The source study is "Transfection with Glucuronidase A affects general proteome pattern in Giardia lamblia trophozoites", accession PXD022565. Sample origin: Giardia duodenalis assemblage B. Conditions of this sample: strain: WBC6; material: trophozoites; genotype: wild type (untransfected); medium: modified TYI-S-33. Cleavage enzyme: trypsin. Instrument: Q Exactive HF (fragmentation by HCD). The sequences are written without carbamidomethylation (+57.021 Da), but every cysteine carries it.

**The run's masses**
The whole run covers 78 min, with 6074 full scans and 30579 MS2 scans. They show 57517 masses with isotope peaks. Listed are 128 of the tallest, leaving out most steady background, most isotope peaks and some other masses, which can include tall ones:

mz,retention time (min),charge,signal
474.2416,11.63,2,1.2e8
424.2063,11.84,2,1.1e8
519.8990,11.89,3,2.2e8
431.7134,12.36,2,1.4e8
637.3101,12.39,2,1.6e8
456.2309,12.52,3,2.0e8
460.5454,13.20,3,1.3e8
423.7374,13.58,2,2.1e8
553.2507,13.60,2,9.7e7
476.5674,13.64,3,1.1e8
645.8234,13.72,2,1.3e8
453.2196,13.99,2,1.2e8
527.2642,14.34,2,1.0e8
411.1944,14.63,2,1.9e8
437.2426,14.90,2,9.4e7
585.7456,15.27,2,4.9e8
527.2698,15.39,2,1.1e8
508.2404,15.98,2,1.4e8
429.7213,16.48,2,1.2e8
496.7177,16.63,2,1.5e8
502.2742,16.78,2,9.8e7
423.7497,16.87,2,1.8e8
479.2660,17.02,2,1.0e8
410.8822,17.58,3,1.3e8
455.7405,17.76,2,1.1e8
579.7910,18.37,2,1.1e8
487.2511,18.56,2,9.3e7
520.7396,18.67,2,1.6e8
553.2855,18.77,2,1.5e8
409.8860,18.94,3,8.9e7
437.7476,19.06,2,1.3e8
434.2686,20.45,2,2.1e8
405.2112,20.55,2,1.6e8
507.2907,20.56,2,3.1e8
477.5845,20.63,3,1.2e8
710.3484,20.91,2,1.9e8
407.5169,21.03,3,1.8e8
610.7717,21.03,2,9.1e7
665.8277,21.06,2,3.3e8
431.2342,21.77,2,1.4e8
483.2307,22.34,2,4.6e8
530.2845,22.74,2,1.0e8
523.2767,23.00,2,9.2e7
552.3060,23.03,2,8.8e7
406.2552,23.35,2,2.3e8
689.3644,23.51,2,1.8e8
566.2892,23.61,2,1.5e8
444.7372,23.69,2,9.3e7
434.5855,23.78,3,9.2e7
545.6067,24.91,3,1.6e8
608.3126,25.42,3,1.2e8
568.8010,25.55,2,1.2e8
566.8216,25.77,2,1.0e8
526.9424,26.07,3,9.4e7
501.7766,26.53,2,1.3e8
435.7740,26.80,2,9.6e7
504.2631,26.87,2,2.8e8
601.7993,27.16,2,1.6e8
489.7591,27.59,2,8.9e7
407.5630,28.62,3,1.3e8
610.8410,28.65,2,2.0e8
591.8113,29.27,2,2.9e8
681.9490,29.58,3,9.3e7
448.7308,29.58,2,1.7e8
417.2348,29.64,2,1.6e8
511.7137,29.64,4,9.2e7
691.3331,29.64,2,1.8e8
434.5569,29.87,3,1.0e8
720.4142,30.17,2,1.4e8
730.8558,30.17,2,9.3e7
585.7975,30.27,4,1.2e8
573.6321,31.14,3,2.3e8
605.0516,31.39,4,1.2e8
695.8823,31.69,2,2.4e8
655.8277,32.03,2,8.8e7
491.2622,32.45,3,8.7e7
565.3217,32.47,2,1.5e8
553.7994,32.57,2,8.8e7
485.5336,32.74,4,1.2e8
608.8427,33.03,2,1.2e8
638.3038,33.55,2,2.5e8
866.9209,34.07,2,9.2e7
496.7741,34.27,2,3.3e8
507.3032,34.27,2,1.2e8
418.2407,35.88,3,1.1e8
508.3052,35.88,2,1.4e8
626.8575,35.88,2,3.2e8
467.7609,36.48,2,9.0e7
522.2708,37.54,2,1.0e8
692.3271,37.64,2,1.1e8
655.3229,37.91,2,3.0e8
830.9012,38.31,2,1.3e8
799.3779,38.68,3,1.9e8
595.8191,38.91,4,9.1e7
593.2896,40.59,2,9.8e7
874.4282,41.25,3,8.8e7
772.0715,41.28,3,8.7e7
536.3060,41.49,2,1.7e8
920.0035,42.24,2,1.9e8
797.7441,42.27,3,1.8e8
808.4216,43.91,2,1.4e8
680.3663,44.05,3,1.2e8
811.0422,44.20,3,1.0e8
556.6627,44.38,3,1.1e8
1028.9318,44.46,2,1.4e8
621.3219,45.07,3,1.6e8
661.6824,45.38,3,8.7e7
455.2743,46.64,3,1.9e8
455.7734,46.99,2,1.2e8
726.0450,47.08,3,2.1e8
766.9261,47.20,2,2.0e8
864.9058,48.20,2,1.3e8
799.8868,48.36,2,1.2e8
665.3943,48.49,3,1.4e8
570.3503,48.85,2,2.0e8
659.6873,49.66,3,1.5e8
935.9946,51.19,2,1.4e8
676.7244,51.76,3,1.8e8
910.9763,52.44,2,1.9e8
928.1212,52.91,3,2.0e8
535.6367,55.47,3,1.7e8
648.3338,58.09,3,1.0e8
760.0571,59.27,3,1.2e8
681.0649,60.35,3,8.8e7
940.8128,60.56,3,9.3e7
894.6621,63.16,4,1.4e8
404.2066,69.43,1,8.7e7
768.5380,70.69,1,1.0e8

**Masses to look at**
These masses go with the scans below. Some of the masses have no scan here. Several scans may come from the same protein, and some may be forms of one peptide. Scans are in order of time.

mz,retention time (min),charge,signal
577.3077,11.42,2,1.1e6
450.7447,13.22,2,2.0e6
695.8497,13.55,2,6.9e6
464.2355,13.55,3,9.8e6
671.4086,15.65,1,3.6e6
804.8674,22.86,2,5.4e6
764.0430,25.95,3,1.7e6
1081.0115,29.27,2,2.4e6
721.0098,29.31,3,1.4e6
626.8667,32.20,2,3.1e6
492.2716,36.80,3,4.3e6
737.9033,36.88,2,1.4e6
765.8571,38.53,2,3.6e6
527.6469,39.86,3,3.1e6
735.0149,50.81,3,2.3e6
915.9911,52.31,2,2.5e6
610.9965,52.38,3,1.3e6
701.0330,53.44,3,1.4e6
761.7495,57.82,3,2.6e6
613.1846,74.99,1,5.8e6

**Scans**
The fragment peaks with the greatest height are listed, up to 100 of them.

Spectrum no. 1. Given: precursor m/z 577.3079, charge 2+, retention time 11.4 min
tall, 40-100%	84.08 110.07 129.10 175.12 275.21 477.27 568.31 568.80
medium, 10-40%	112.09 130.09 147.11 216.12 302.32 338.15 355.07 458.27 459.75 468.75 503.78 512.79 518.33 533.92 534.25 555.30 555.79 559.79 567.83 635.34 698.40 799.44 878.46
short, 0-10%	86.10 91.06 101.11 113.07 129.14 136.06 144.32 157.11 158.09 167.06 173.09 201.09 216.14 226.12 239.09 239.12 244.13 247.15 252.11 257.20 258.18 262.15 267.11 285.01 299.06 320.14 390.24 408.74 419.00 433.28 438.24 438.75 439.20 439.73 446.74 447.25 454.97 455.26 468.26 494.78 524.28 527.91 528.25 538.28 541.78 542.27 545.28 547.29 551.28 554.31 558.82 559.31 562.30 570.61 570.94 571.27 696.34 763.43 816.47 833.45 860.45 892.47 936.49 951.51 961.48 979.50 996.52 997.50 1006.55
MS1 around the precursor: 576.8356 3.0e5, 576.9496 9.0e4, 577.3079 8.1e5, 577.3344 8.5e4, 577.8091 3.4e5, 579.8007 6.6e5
ID: AEHTTRPVSR
Match probability: 0.99
From: Protein 21.1 (QR46_2722, A0A132NT97)
Assignments:
mz,ion
110.07,imm(H)
112.09,imm(R-NH3)
157.11,y1-H2O
158.09,y1-NH3
173.09,a2
175.12,y1
201.09,b2
262.15,y2
320.14,b3-H2O
338.15,b3
408.74,y7^2
439.20,b4
446.74,b8^2
458.27,y4
468.26,y8-H2O^2
468.75,y8-NH3^2
477.27,y8^2
541.78,y9^2
568.31,p-H2O^2
568.80,p-NH3^2
696.34,b6
698.40,y6-NH3
799.44,y7-NH3
816.47,y7
892.47,b8
936.49,y8-NH3
951.51,a9
961.48,b9-H2O
979.50,b9

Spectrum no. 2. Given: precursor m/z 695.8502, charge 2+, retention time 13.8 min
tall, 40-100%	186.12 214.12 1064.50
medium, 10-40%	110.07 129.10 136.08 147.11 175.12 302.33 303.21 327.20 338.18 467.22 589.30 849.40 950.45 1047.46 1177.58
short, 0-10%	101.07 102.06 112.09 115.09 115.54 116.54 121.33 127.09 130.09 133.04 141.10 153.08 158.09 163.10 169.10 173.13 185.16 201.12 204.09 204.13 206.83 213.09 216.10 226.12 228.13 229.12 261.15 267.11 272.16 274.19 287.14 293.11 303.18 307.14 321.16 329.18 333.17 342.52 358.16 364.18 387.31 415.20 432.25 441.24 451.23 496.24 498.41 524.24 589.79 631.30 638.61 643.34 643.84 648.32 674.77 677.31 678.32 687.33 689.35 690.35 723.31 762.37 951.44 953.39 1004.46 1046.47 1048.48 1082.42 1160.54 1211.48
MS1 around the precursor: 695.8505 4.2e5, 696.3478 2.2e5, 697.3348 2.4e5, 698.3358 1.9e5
ID: NVINTSNSEEKR
Match probability: 0.99
From: Protein 21.1 (QR46_2722, A0A132NT97)
Assignments:
mz,ion
102.06,imm(E)
112.09,imm(R-NH3)
158.09,y1-NH3
175.12,y1
186.12,a2
214.12,b2
216.10,internal NT
228.13,internal IN
303.21,y2
327.20,b3
329.18,internal INT
432.25,y3
441.24,b4
467.22,y8-NH3^2
524.24,y9-NH3^2
589.30,y10^2
631.30,y5-NH3
648.32,y5
687.33,p-NH3^2
762.37,y6
849.40,y7
950.45,y8
1046.47,y9-H2O
1047.46,y9-NH3
1064.50,y9
1160.54,y10-NH3
1177.58,y10

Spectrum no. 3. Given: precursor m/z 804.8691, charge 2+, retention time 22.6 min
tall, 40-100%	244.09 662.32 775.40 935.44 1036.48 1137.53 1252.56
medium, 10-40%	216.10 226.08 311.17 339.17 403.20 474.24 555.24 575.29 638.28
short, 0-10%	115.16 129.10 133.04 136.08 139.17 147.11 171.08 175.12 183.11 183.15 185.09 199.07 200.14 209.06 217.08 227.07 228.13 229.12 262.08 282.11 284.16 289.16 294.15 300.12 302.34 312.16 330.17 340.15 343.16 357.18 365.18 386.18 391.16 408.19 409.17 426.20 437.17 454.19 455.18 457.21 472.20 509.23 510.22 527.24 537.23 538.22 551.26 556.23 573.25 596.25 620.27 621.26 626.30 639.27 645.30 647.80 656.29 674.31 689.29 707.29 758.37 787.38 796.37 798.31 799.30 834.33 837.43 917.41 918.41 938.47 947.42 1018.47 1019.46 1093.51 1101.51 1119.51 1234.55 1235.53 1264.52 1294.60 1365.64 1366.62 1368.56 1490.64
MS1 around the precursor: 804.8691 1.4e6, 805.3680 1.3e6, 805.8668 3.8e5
ID: ENLDTTCISTANNR
Match probability: 0.99
From: Protein 21.1 (QR46_2722, A0A132NT97)
Assignments:
mz,ion
133.04,imm(C(cam))
175.12,y1
199.07,internal DT-H2O
200.14,internal NL-CO
216.10,a2
217.08,internal DT
226.08,b2-H2O
227.07,b2-NH3
228.13,internal NL
229.12,internal LD
244.09,b2
262.08,internal TC
289.16,y2
312.16,internal LDT-H2O
330.17,internal LDT
339.17,b3-H2O
340.15,b3-NH3
343.16,internal NLD
357.18,b3
386.18,y3-NH3
403.20,y3
454.19,b4-H2O
455.18,b4-NH3
457.21,y4-NH3
472.20,b4
474.24,y4
555.24,b5-H2O
573.25,b5
575.29,y5
645.30,y6-NH3
656.29,b6-H2O
662.32,y6
674.31,b6
758.37,y7-NH3
775.40,y7
834.33,b7
918.41,y8-NH3
935.44,y8
1018.47,y9-H2O
1019.46,y9-NH3
1036.48,y9
1119.51,y10-H2O
1137.53,y10
1234.55,y11-H2O
1235.53,y11-NH3
1252.56,y11
1365.64,y12

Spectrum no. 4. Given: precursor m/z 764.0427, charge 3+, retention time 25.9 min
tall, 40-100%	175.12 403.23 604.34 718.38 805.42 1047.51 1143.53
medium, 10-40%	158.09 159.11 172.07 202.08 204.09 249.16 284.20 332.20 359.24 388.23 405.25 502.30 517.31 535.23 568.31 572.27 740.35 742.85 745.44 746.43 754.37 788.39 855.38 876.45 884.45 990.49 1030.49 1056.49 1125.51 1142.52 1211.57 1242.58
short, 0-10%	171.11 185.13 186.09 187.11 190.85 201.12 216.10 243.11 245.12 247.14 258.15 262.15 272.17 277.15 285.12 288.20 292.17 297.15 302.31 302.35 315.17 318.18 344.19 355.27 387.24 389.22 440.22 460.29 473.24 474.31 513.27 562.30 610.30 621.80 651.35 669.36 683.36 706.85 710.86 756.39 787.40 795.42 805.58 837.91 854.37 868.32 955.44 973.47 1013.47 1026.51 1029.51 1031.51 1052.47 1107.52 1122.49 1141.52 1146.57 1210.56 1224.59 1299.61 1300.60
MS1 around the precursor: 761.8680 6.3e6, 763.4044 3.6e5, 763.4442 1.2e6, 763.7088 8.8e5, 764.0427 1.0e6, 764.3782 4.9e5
ID: KYLYTSQGDSVGNASNSGTALR at M+1
Match probability: 0.99
From: Protein 21.1 (QR46_2722, A0A132NT97)
Assignments:
mz,ion
158.09,y1-NH3
159.11,internal SV-CO
172.07,internal GN
175.12,y1
185.13,internal AL
186.09,internal QG
187.11,internal SV
202.08,internal SN
216.10,internal SQ
243.11,internal GNA
249.16,internal YL-CO
277.15,internal YL
288.20,y2
292.17,b2
359.24,y3
387.24,b3-H2O
405.25,b3
460.29,y4
517.31,y5
568.31,b4
572.27,b10^2
604.34,y6
621.80,b11^2
651.35,b5-H2O
669.36,b5
718.38,y7
742.85,b14^2
756.39,b6
787.40,y8-H2O
788.39,y8-NH3
805.42,y8
876.45,y9
884.45,b7
973.47,y10-NH3
990.49,y10
1029.51,y11-H2O
1030.49,y11-NH3
1047.51,y11
1056.49,b9
1125.51,b10-H2O
1143.53,b10
1146.57,y12
1224.59,b11-H2O
1242.58,b11
1299.61,b12

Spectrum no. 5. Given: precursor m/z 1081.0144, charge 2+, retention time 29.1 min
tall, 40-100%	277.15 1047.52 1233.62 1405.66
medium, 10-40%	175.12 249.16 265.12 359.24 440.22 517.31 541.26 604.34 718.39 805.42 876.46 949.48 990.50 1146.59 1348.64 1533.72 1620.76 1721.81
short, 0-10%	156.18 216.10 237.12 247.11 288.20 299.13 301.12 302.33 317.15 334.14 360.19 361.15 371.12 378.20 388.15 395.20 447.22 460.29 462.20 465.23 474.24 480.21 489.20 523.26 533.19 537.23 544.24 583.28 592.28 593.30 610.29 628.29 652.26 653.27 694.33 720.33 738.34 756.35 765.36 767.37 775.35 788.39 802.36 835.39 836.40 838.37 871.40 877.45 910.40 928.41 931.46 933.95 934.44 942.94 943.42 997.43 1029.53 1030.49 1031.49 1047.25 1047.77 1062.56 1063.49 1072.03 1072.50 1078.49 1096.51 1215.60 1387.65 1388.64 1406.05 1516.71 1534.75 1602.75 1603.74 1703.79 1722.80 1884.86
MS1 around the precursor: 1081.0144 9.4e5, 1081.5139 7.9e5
ID: YLYTSQGDSVGNASNSGTALR
Match probability: 0.99
From: Protein 21.1 (QR46_2722, A0A132NT97)
Assignments:
mz,ion
175.12,y1
216.10,internal SQ
237.12,internal YT-CO
247.11,internal YT-H2O
249.16,a2
265.12,internal YT
277.15,b2
288.20,y2
299.13,internal TSQ-H2O
301.12,internal QGD
317.15,internal TSQ
359.24,y3
360.19,internal LYT-H2O
378.20,internal LYT
388.15,internal SQGD
440.22,b3
460.29,y4
465.23,internal LYTS
480.21,internal YTSQ
517.31,y5
523.26,b4-H2O
541.26,b4
604.34,y6
610.29,b5-H2O
628.29,b5
694.33,y15-H2O^2
718.39,y7
738.34,b6-H2O
756.35,b6
767.37,y16^2
788.39,y8-NH3
802.36,y17-NH3^2
805.42,y8
876.46,y9
910.40,b8-H2O
928.41,b8
934.44,y19-NH3^2
942.94,y19^2
990.50,y10
997.43,b9-H2O
1030.49,y11-NH3
1031.49,y11-NH3 M+1
1047.52,y11
1072.50,p-NH3^2
1096.51,b10-H2O
1146.59,y12
1215.60,y13-H2O
1233.62,y13
1348.64,y14
1387.65,y15-H2O
1388.64,y15-NH3
1405.66,y15
1516.71,y16-NH3
1533.72,y16
1602.75,y17-H2O
1603.74,y17-NH3
1620.76,y17
1703.79,y18-H2O
1721.81,y18
1884.86,y19

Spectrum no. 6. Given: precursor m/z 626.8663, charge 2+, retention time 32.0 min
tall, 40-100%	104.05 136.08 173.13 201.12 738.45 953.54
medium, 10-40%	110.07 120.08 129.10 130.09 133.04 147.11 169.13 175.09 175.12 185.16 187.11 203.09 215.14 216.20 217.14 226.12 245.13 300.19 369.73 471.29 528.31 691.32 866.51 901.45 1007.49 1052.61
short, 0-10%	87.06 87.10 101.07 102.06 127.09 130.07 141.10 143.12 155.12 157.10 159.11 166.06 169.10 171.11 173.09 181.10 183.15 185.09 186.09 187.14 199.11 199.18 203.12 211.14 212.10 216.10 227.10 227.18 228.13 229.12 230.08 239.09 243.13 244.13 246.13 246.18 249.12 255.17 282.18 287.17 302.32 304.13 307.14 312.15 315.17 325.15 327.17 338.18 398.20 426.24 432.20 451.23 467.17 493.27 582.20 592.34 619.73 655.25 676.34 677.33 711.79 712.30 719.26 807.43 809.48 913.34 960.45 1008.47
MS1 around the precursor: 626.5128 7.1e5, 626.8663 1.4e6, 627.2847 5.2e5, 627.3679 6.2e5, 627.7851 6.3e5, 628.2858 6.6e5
ID: SIVSGAPLGPGAVK
Match probability: 0.99
Assignments:
mz,ion
129.10,y1-H2O
130.09,y1-NH3
147.11,y1
173.13,a2
201.12,b2
212.10,internal GPG
216.10,internal SGA
226.12,internal GAP
228.13,internal GAV
244.13,internal VSG
246.18,y2
282.18,b3-H2O
300.19,b3
315.17,internal VSGA
369.73,y8^2
426.24,b5-H2O
471.29,y5
493.27,internal PLGPGA
528.31,y6
738.45,y8
809.48,y9
866.51,y10
953.54,y11
1052.61,y12

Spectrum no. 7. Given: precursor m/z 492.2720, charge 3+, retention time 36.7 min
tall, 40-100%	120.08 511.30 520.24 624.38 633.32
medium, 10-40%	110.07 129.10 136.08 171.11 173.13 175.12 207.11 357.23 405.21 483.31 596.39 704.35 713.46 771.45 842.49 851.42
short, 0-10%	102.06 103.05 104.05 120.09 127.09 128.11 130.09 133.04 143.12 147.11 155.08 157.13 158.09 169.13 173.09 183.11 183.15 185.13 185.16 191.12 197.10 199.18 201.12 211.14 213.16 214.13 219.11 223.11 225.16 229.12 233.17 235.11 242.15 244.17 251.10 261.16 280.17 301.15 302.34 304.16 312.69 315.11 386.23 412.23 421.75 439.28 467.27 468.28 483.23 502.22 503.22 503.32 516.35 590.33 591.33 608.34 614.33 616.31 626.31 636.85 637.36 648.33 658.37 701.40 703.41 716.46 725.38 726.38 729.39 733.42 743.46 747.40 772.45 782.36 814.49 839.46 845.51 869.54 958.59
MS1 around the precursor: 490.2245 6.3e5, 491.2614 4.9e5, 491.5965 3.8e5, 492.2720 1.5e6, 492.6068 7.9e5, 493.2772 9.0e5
ID: GRPTVIFALDTER
Match probability: 0.99
Assignments:
mz,ion
102.06,imm(E)
120.08,imm(F)
157.13,internal AL-CO
158.09,y1-NH3
175.12,y1
185.13,internal AL
185.16,internal VI-CO
191.12,internal FA-CO
197.10,b2-NH3
213.16,internal VI
214.13,b2
219.11,internal FA
229.12,internal LD
233.17,internal IF-CO
261.16,internal IF
304.16,y2
312.69,b6^2
386.23,b7^2
405.21,y3
412.23,b4
421.75,b8^2
483.31,a5
502.22,y4-H2O
511.30,b5
520.24,y4
596.39,a6
624.38,b6
633.32,y5
704.35,y6
743.46,a7
771.45,b7
814.49,a8
842.49,b8
851.42,y7
Looks chimeric with: VTGPCIESILQKK [z=3] - y1 147.11, b2 201.12, y4 516.35, y6 716.46, y7 845.51, y8 958.59

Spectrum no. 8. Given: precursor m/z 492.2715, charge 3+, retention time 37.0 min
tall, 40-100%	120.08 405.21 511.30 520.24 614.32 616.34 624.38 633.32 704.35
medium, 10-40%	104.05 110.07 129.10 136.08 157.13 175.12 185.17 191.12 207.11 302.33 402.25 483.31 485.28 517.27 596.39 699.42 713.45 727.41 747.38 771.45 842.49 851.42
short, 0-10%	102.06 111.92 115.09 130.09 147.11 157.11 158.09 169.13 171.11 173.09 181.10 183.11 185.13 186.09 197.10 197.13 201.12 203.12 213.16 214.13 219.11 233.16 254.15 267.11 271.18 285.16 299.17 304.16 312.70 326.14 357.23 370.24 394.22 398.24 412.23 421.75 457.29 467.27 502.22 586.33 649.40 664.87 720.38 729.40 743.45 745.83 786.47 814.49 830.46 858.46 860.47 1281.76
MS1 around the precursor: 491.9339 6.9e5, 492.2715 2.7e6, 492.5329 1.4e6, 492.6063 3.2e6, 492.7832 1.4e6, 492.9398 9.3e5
The same precursor as scan 7 and at about the same time. The peaks in common include that scan's b8^2, y1, y2, y3, y4, y5, y6 and y7.
ID: GRPTVIFALDTER
Match probability: 0.99
Assignments:
mz,ion
102.06,imm(E)
120.08,imm(F)
157.11,y1-H2O
157.13,internal AL-CO
158.09,y1-NH3
175.12,y1
183.11,internal TV-H2O
185.13,internal AL
185.17,internal VI-CO
191.12,internal FA-CO
197.10,b2-NH3
201.12,internal TV
213.16,internal VI
214.13,b2
219.11,internal FA
304.16,y2
312.70,b6^2
394.22,b4-H2O
405.21,y3
412.23,b4
421.75,b8^2
483.31,a5
502.22,y4-H2O
511.30,b5
520.24,y4
586.33,b11^2
596.39,a6
624.38,b6
633.32,y5
704.35,y6
771.45,b7
842.49,b8
851.42,y7

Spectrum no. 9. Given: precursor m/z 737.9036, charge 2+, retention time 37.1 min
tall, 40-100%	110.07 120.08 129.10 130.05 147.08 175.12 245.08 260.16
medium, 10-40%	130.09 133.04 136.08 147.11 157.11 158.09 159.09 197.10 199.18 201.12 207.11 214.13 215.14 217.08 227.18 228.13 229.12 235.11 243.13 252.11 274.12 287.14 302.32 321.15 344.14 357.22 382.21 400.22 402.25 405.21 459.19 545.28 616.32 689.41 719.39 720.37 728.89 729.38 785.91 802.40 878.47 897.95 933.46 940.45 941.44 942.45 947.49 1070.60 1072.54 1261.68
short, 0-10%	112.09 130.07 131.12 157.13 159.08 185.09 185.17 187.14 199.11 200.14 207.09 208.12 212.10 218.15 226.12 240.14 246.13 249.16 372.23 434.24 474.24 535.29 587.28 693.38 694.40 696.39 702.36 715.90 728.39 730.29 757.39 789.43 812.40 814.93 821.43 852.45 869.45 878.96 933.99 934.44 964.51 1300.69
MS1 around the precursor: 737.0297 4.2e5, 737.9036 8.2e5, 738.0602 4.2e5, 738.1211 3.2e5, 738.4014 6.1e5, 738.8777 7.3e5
Same neutral mass as scan 8, at another charge and at about the same time. Recurring here: scan 8's b2, y1 and y3.
ID: GRPTVIFALDTER
Match probability: 0.90
Assignments:
mz,ion
112.09,imm(R-NH3)
120.08,imm(F)
157.11,y1-H2O
158.09,y1-NH3
175.12,y1
197.10,b2-NH3
214.13,b2
287.14,y2-NH3
405.21,y3
474.24,y8-NH3^2
947.49,y8-NH3
964.51,y8
1070.60,b10
1261.68,y11
1300.69,b12

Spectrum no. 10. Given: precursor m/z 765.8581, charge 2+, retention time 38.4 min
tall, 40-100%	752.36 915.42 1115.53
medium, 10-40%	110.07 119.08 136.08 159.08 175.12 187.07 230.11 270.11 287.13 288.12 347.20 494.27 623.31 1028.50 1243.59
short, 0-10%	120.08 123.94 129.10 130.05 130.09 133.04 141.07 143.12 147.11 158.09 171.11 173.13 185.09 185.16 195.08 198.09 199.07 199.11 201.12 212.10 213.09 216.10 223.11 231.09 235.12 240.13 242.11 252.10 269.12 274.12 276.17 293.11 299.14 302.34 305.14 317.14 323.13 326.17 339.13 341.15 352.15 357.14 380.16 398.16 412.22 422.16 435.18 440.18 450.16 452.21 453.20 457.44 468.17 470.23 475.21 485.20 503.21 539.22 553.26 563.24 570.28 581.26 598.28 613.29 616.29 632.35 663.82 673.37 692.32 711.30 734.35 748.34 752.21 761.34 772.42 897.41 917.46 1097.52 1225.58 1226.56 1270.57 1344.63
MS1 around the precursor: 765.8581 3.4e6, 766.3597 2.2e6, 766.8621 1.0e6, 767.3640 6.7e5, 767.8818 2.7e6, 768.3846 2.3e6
ID: GETQSLYEEFATR
Match probability: 0.99
From: Protein 21.1 (QR46_2722, A0A132NT97)
Assignments:
mz,ion
120.08,imm(F)
136.08,imm(Y)
158.09,y1-NH3
159.08,a2
173.13,internal SL-CO
175.12,y1
187.07,b2
198.09,internal QS-H2O
201.12,internal SL
212.10,internal TQ-H2O
216.10,internal QS
230.11,internal TQ
270.11,b3-H2O
276.17,y2
288.12,b3
293.11,internal YE
299.14,internal TQS-H2O
317.14,internal TQS
347.20,y3
398.16,b4-H2O
485.20,b5-H2O
494.27,y4
503.21,b5
598.28,b6-H2O
613.29,y10-H2O^2
616.29,b6
623.31,y5
663.82,y11-H2O^2
734.35,y6-H2O
752.36,y6
761.34,b7-H2O
897.41,y7-H2O
915.42,y7
1028.50,y8
1097.52,y9-H2O
1115.53,y9
1225.58,y10-H2O
1226.56,y10-NH3
1243.59,y10
1344.63,y11

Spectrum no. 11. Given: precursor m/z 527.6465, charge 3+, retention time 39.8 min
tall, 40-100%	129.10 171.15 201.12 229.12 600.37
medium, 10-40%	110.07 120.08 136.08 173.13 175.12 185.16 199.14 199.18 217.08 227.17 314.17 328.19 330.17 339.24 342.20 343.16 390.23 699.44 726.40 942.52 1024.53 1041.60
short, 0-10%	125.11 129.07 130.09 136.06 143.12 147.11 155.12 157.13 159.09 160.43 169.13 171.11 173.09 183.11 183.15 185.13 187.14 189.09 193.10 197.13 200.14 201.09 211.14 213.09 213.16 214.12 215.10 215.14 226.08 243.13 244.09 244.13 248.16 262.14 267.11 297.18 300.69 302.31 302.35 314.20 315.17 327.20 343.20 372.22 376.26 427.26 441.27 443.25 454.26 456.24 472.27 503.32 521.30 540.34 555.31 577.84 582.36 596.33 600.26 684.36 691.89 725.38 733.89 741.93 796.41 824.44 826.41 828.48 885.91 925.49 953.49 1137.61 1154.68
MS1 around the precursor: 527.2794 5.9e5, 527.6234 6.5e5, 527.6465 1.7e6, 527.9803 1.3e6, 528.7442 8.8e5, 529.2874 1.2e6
ID: VVDLLVNEVPIKDK
Match probability: 0.99
Assignments:
mz,ion
129.10,y1-H2O
130.09,y1-NH3
147.11,y1
171.15,a2
199.14,b2
244.13,y2-H2O
262.14,y2
300.69,y5^2
314.17,b3
327.20,internal LVN
328.19,internal VDL
339.24,internal PIK
342.20,internal DLL
343.16,internal VNE
372.22,y3-H2O
390.23,y3
427.26,b4
441.27,internal VDLL
454.26,internal PIKD
456.24,internal LVNE
503.32,y4
521.30,y9^2
540.34,b5
577.84,y10^2
582.36,y5-H2O
600.37,y5
691.89,y12^2
699.44,y6
828.48,y7
925.49,y8-NH3
942.52,y8
1041.60,y9
1154.68,y10

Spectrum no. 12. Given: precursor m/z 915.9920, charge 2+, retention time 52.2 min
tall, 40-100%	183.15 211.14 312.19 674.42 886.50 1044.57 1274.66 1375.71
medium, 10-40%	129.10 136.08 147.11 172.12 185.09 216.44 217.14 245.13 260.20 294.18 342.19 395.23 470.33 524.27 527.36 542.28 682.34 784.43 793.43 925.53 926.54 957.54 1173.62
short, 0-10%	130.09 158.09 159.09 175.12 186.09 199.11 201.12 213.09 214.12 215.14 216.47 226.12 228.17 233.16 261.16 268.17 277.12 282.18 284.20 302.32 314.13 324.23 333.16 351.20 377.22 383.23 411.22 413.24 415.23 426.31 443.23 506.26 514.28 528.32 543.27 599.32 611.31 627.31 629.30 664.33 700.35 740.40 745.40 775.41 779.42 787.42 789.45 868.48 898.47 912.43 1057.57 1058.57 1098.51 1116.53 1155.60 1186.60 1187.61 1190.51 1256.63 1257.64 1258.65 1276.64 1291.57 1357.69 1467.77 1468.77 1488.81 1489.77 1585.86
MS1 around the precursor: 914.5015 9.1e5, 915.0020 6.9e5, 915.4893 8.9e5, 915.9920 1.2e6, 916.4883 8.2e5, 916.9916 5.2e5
ID: MLPLTTESAPDFGPLLK at M+1
Match probability: 0.99
Assignments:
mz,ion
129.10,y1-H2O
130.09,y1-NH3
147.11,y1
183.15,internal LP-CO
185.09,internal PD-CO
211.14,internal LP
213.09,internal PD
215.14,internal LT
217.14,a2
245.13,b2
260.20,y2
268.17,internal GPL
294.18,internal PLT-H2O
312.19,internal PLT
324.23,internal LPL
342.19,b3
413.24,internal PLTT
415.23,internal FGPL
470.33,y4
527.36,y5
542.28,internal PLTTE
627.31,internal PDFGPL
674.42,y6
784.43,y15-H2O^2
789.45,y7
793.43,y15^2
886.50,y8
957.54,y9
1044.57,y10
1155.60,y11-H2O
1173.62,y11
1257.64,y12-NH3
1258.65,y12-NH3 M+1
1274.66,y12
1375.71,y13
1488.81,y14
1585.86,y15

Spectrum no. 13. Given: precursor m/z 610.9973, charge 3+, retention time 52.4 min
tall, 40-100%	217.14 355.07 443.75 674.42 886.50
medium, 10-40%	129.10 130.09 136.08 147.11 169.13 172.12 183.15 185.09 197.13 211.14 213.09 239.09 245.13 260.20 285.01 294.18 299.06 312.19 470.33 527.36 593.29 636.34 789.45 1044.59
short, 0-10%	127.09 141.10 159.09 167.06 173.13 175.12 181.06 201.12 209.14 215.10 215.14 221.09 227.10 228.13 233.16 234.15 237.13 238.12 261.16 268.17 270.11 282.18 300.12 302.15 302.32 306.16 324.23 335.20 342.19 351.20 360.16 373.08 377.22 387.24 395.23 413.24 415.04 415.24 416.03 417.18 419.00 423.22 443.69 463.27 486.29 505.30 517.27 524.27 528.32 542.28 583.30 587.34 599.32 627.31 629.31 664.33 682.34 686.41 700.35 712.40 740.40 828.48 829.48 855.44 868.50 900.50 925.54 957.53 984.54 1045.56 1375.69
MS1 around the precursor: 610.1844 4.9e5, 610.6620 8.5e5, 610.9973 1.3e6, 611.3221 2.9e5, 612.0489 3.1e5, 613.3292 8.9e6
ID: MLPLTTESAPDFGPLLK at M+1
Match probability: 0.99
Assignments:
mz,ion
129.10,y1-H2O
130.09,y1-NH3
147.11,y1
217.14,a2
245.13,b2
260.20,y2
268.17,internal GPL
294.18,internal PLT-H2O
302.15,internal FGP
312.19,internal PLT
324.23,internal LPL
342.19,b3
360.16,internal PDF
395.23,y7^2
413.24,internal PLTT
417.18,internal PDFG
443.75,y8^2
470.33,y4
527.36,y5
542.28,internal PLTTE
627.31,internal PDFGPL
629.31,internal PLTTES
674.42,y6
789.45,y7
868.50,y8-H2O
886.50,y8

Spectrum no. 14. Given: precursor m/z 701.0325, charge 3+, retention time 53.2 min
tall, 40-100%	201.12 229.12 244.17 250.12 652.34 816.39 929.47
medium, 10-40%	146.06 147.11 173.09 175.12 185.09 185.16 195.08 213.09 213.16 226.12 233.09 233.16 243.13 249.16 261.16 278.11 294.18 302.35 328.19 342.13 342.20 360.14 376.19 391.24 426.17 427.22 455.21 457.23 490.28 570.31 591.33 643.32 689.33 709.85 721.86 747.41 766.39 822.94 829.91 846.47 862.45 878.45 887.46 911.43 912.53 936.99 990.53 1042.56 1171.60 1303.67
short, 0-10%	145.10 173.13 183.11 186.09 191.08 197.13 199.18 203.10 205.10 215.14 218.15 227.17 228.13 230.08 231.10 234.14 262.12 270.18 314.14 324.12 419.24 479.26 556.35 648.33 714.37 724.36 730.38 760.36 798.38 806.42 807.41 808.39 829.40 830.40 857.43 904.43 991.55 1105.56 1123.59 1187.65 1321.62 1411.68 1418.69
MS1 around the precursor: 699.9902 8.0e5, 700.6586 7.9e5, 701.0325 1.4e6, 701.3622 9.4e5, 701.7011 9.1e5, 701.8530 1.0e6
ID: DIVELLDPTDKDGVTALMR
Match probability: 0.98
Assignments:
mz,ion
175.12,y1
201.12,a2
229.12,b2
314.14,internal DPT
328.19,b3
342.20,internal IVE
419.24,y3
427.22,internal LDPT
457.23,b4
490.28,y4
570.31,b5
591.33,y5
643.32,y12-H2O^2
652.34,y12^2
709.85,y13^2
747.41,y7
766.39,y14^2
806.42,b15^2
822.94,y15^2
862.45,y8
878.45,y16-H2O^2
887.46,y16^2
936.99,y17^2
990.53,y9
1105.56,y10
1303.67,y12
1411.68,b13
1418.69,y13

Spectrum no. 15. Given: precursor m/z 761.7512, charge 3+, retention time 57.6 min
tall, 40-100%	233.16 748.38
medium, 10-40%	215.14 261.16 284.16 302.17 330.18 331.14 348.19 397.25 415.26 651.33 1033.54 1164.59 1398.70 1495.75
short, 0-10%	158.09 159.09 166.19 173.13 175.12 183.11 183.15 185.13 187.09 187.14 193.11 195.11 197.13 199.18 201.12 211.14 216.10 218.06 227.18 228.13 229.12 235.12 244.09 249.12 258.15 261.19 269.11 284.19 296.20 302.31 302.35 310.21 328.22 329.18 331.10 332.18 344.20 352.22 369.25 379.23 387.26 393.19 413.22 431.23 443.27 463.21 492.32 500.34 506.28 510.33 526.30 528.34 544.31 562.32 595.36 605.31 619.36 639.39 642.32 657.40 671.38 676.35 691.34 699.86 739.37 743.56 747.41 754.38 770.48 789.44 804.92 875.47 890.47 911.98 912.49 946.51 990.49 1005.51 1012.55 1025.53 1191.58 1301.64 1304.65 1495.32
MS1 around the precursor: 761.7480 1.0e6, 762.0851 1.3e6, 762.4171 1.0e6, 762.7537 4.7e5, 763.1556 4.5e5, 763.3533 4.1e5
ID: FLSLTLIPPHMSAQQILSMR
Match probability: 0.99
From: Protein 21.1 (QR46_2722, A0A132NT97)
Assignments:
mz,ion
158.09,y1-NH3
173.13,internal LS-CO
175.12,y1
183.11,internal LS-H2O
183.15,internal IP-CO
187.14,internal LT-CO
195.11,internal PP
197.13,internal LT-H2O
199.18,internal LI-CO
201.12,internal LS
211.14,internal IP
215.14,internal LT
227.18,internal LI
233.16,a2
235.12,internal PH
261.16,b2
269.11,internal HM
284.16,internal SLT-H2O
302.17,internal SLT
310.21,internal LTL-H2O
328.22,internal LTL
330.18,b3-H2O
348.19,b3
393.19,y3
443.27,b4-H2O
463.21,internal PPHM
506.28,y4
544.31,b5-H2O
562.32,b5
619.36,y5
642.32,y11-H2O^2
651.33,y11^2
657.40,b6-H2O
691.34,y12-NH3^2
699.86,y12^2
739.37,y13-H2O^2
747.41,y6
748.38,y13^2
770.48,b7-H2O
804.92,y14^2
875.47,y7
911.98,y16^2
912.49,y16^2 M+1
946.51,y8
1033.54,y9
1164.59,y10
1301.64,y11
1398.70,y12
1495.75,y13

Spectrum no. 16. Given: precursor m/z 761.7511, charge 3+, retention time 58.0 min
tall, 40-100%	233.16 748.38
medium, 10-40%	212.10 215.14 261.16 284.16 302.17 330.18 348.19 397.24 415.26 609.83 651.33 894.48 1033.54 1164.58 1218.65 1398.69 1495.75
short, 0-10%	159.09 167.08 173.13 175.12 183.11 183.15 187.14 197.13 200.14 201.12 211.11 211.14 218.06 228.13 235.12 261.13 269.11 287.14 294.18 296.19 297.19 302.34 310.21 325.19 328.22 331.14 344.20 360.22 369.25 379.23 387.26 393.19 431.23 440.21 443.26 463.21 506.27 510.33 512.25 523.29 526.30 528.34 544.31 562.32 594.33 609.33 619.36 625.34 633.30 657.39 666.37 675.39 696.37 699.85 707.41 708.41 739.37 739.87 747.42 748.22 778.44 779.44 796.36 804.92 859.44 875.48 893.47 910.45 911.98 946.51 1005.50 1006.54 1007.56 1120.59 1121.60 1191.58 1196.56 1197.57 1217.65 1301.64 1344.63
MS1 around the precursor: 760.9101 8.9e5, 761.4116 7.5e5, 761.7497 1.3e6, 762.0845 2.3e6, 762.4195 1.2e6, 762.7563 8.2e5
The same precursor as scan 15 and at about the same time. Shared peaks include that scan's y11, y11^2, y12, y12^2, y13, y13^2, y14^2 and y16^2.
ID: FLSLTLIPPHMSAQQILSMR
Match probability: 0.99
From: Protein 21.1 (QR46_2722, A0A132NT97)
Assignments:
mz,ion
173.13,internal LS-CO
175.12,y1
183.11,internal LS-H2O
183.15,internal IP-CO
187.14,internal LT-CO
197.13,internal LT-H2O
201.12,internal LS
211.14,internal IP
215.14,internal LT
233.16,a2
235.12,internal PH
261.16,b2
269.11,internal HM
284.16,internal SLT-H2O
302.17,internal SLT
310.21,internal LTL-H2O
328.22,internal LTL
330.18,b3-H2O
348.19,b3
393.19,y3
415.26,internal LSLT
443.26,b4-H2O
463.21,internal PPHM
506.27,y4
544.31,b5-H2O
562.32,b5
619.36,y5
651.33,y11^2
657.39,b6-H2O
699.85,y12^2
739.37,y13-H2O^2
739.87,y13-NH3^2
747.42,y6
748.38,y13^2
804.92,y14^2
875.48,y7
911.98,y16^2
946.51,y8
1033.54,y9
1164.58,y10
1301.64,y11
1398.69,y12
1495.75,y13

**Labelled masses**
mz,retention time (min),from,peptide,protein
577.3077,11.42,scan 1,AEHTTRPVSR,Protein 21.1 (A0A132NT97)
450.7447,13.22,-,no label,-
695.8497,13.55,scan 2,NVINTSNSEEKR,Protein 21.1 (A0A132NT97)
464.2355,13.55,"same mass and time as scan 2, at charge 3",NVINTSNSEEKR,Protein 21.1 (A0A132NT97)
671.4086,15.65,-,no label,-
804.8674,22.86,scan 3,ENLDTTCISTANNR,Protein 21.1 (A0A132NT97)
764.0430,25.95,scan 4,KYLYTSQGDSVGNASNSGTALR at M+1,Protein 21.1 (A0A132NT97)
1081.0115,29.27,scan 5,YLYTSQGDSVGNASNSGTALR,Protein 21.1 (A0A132NT97)
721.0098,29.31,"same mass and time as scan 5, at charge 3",YLYTSQGDSVGNASNSGTALR,Protein 21.1 (A0A132NT97)
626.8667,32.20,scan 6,SIVSGAPLGPGAVK,-
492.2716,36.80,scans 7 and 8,GRPTVIFALDTER,-
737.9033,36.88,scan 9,GRPTVIFALDTER,-
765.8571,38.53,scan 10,GETQSLYEEFATR,Protein 21.1 (A0A132NT97)
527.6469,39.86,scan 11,VVDLLVNEVPIKDK,-
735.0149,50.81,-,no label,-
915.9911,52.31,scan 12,MLPLTTESAPDFGPLLK at M+1,-
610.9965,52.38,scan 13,MLPLTTESAPDFGPLLK at M+1,-
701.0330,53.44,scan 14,DIVELLDPTDKDGVTALMR,-
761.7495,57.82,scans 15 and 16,FLSLTLIPPHMSAQQILSMR,Protein 21.1 (A0A132NT97)
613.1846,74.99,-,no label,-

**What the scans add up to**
- Scans 1, 2, 3, 4, 5, 10, 15 and 16: 7 peptides of Protein 21.1 (QR46_2722, A0A132NT97). These scans cover residues 716-727, 800-812, 850-871, 878-887 and 890-923 of its 1075 residues.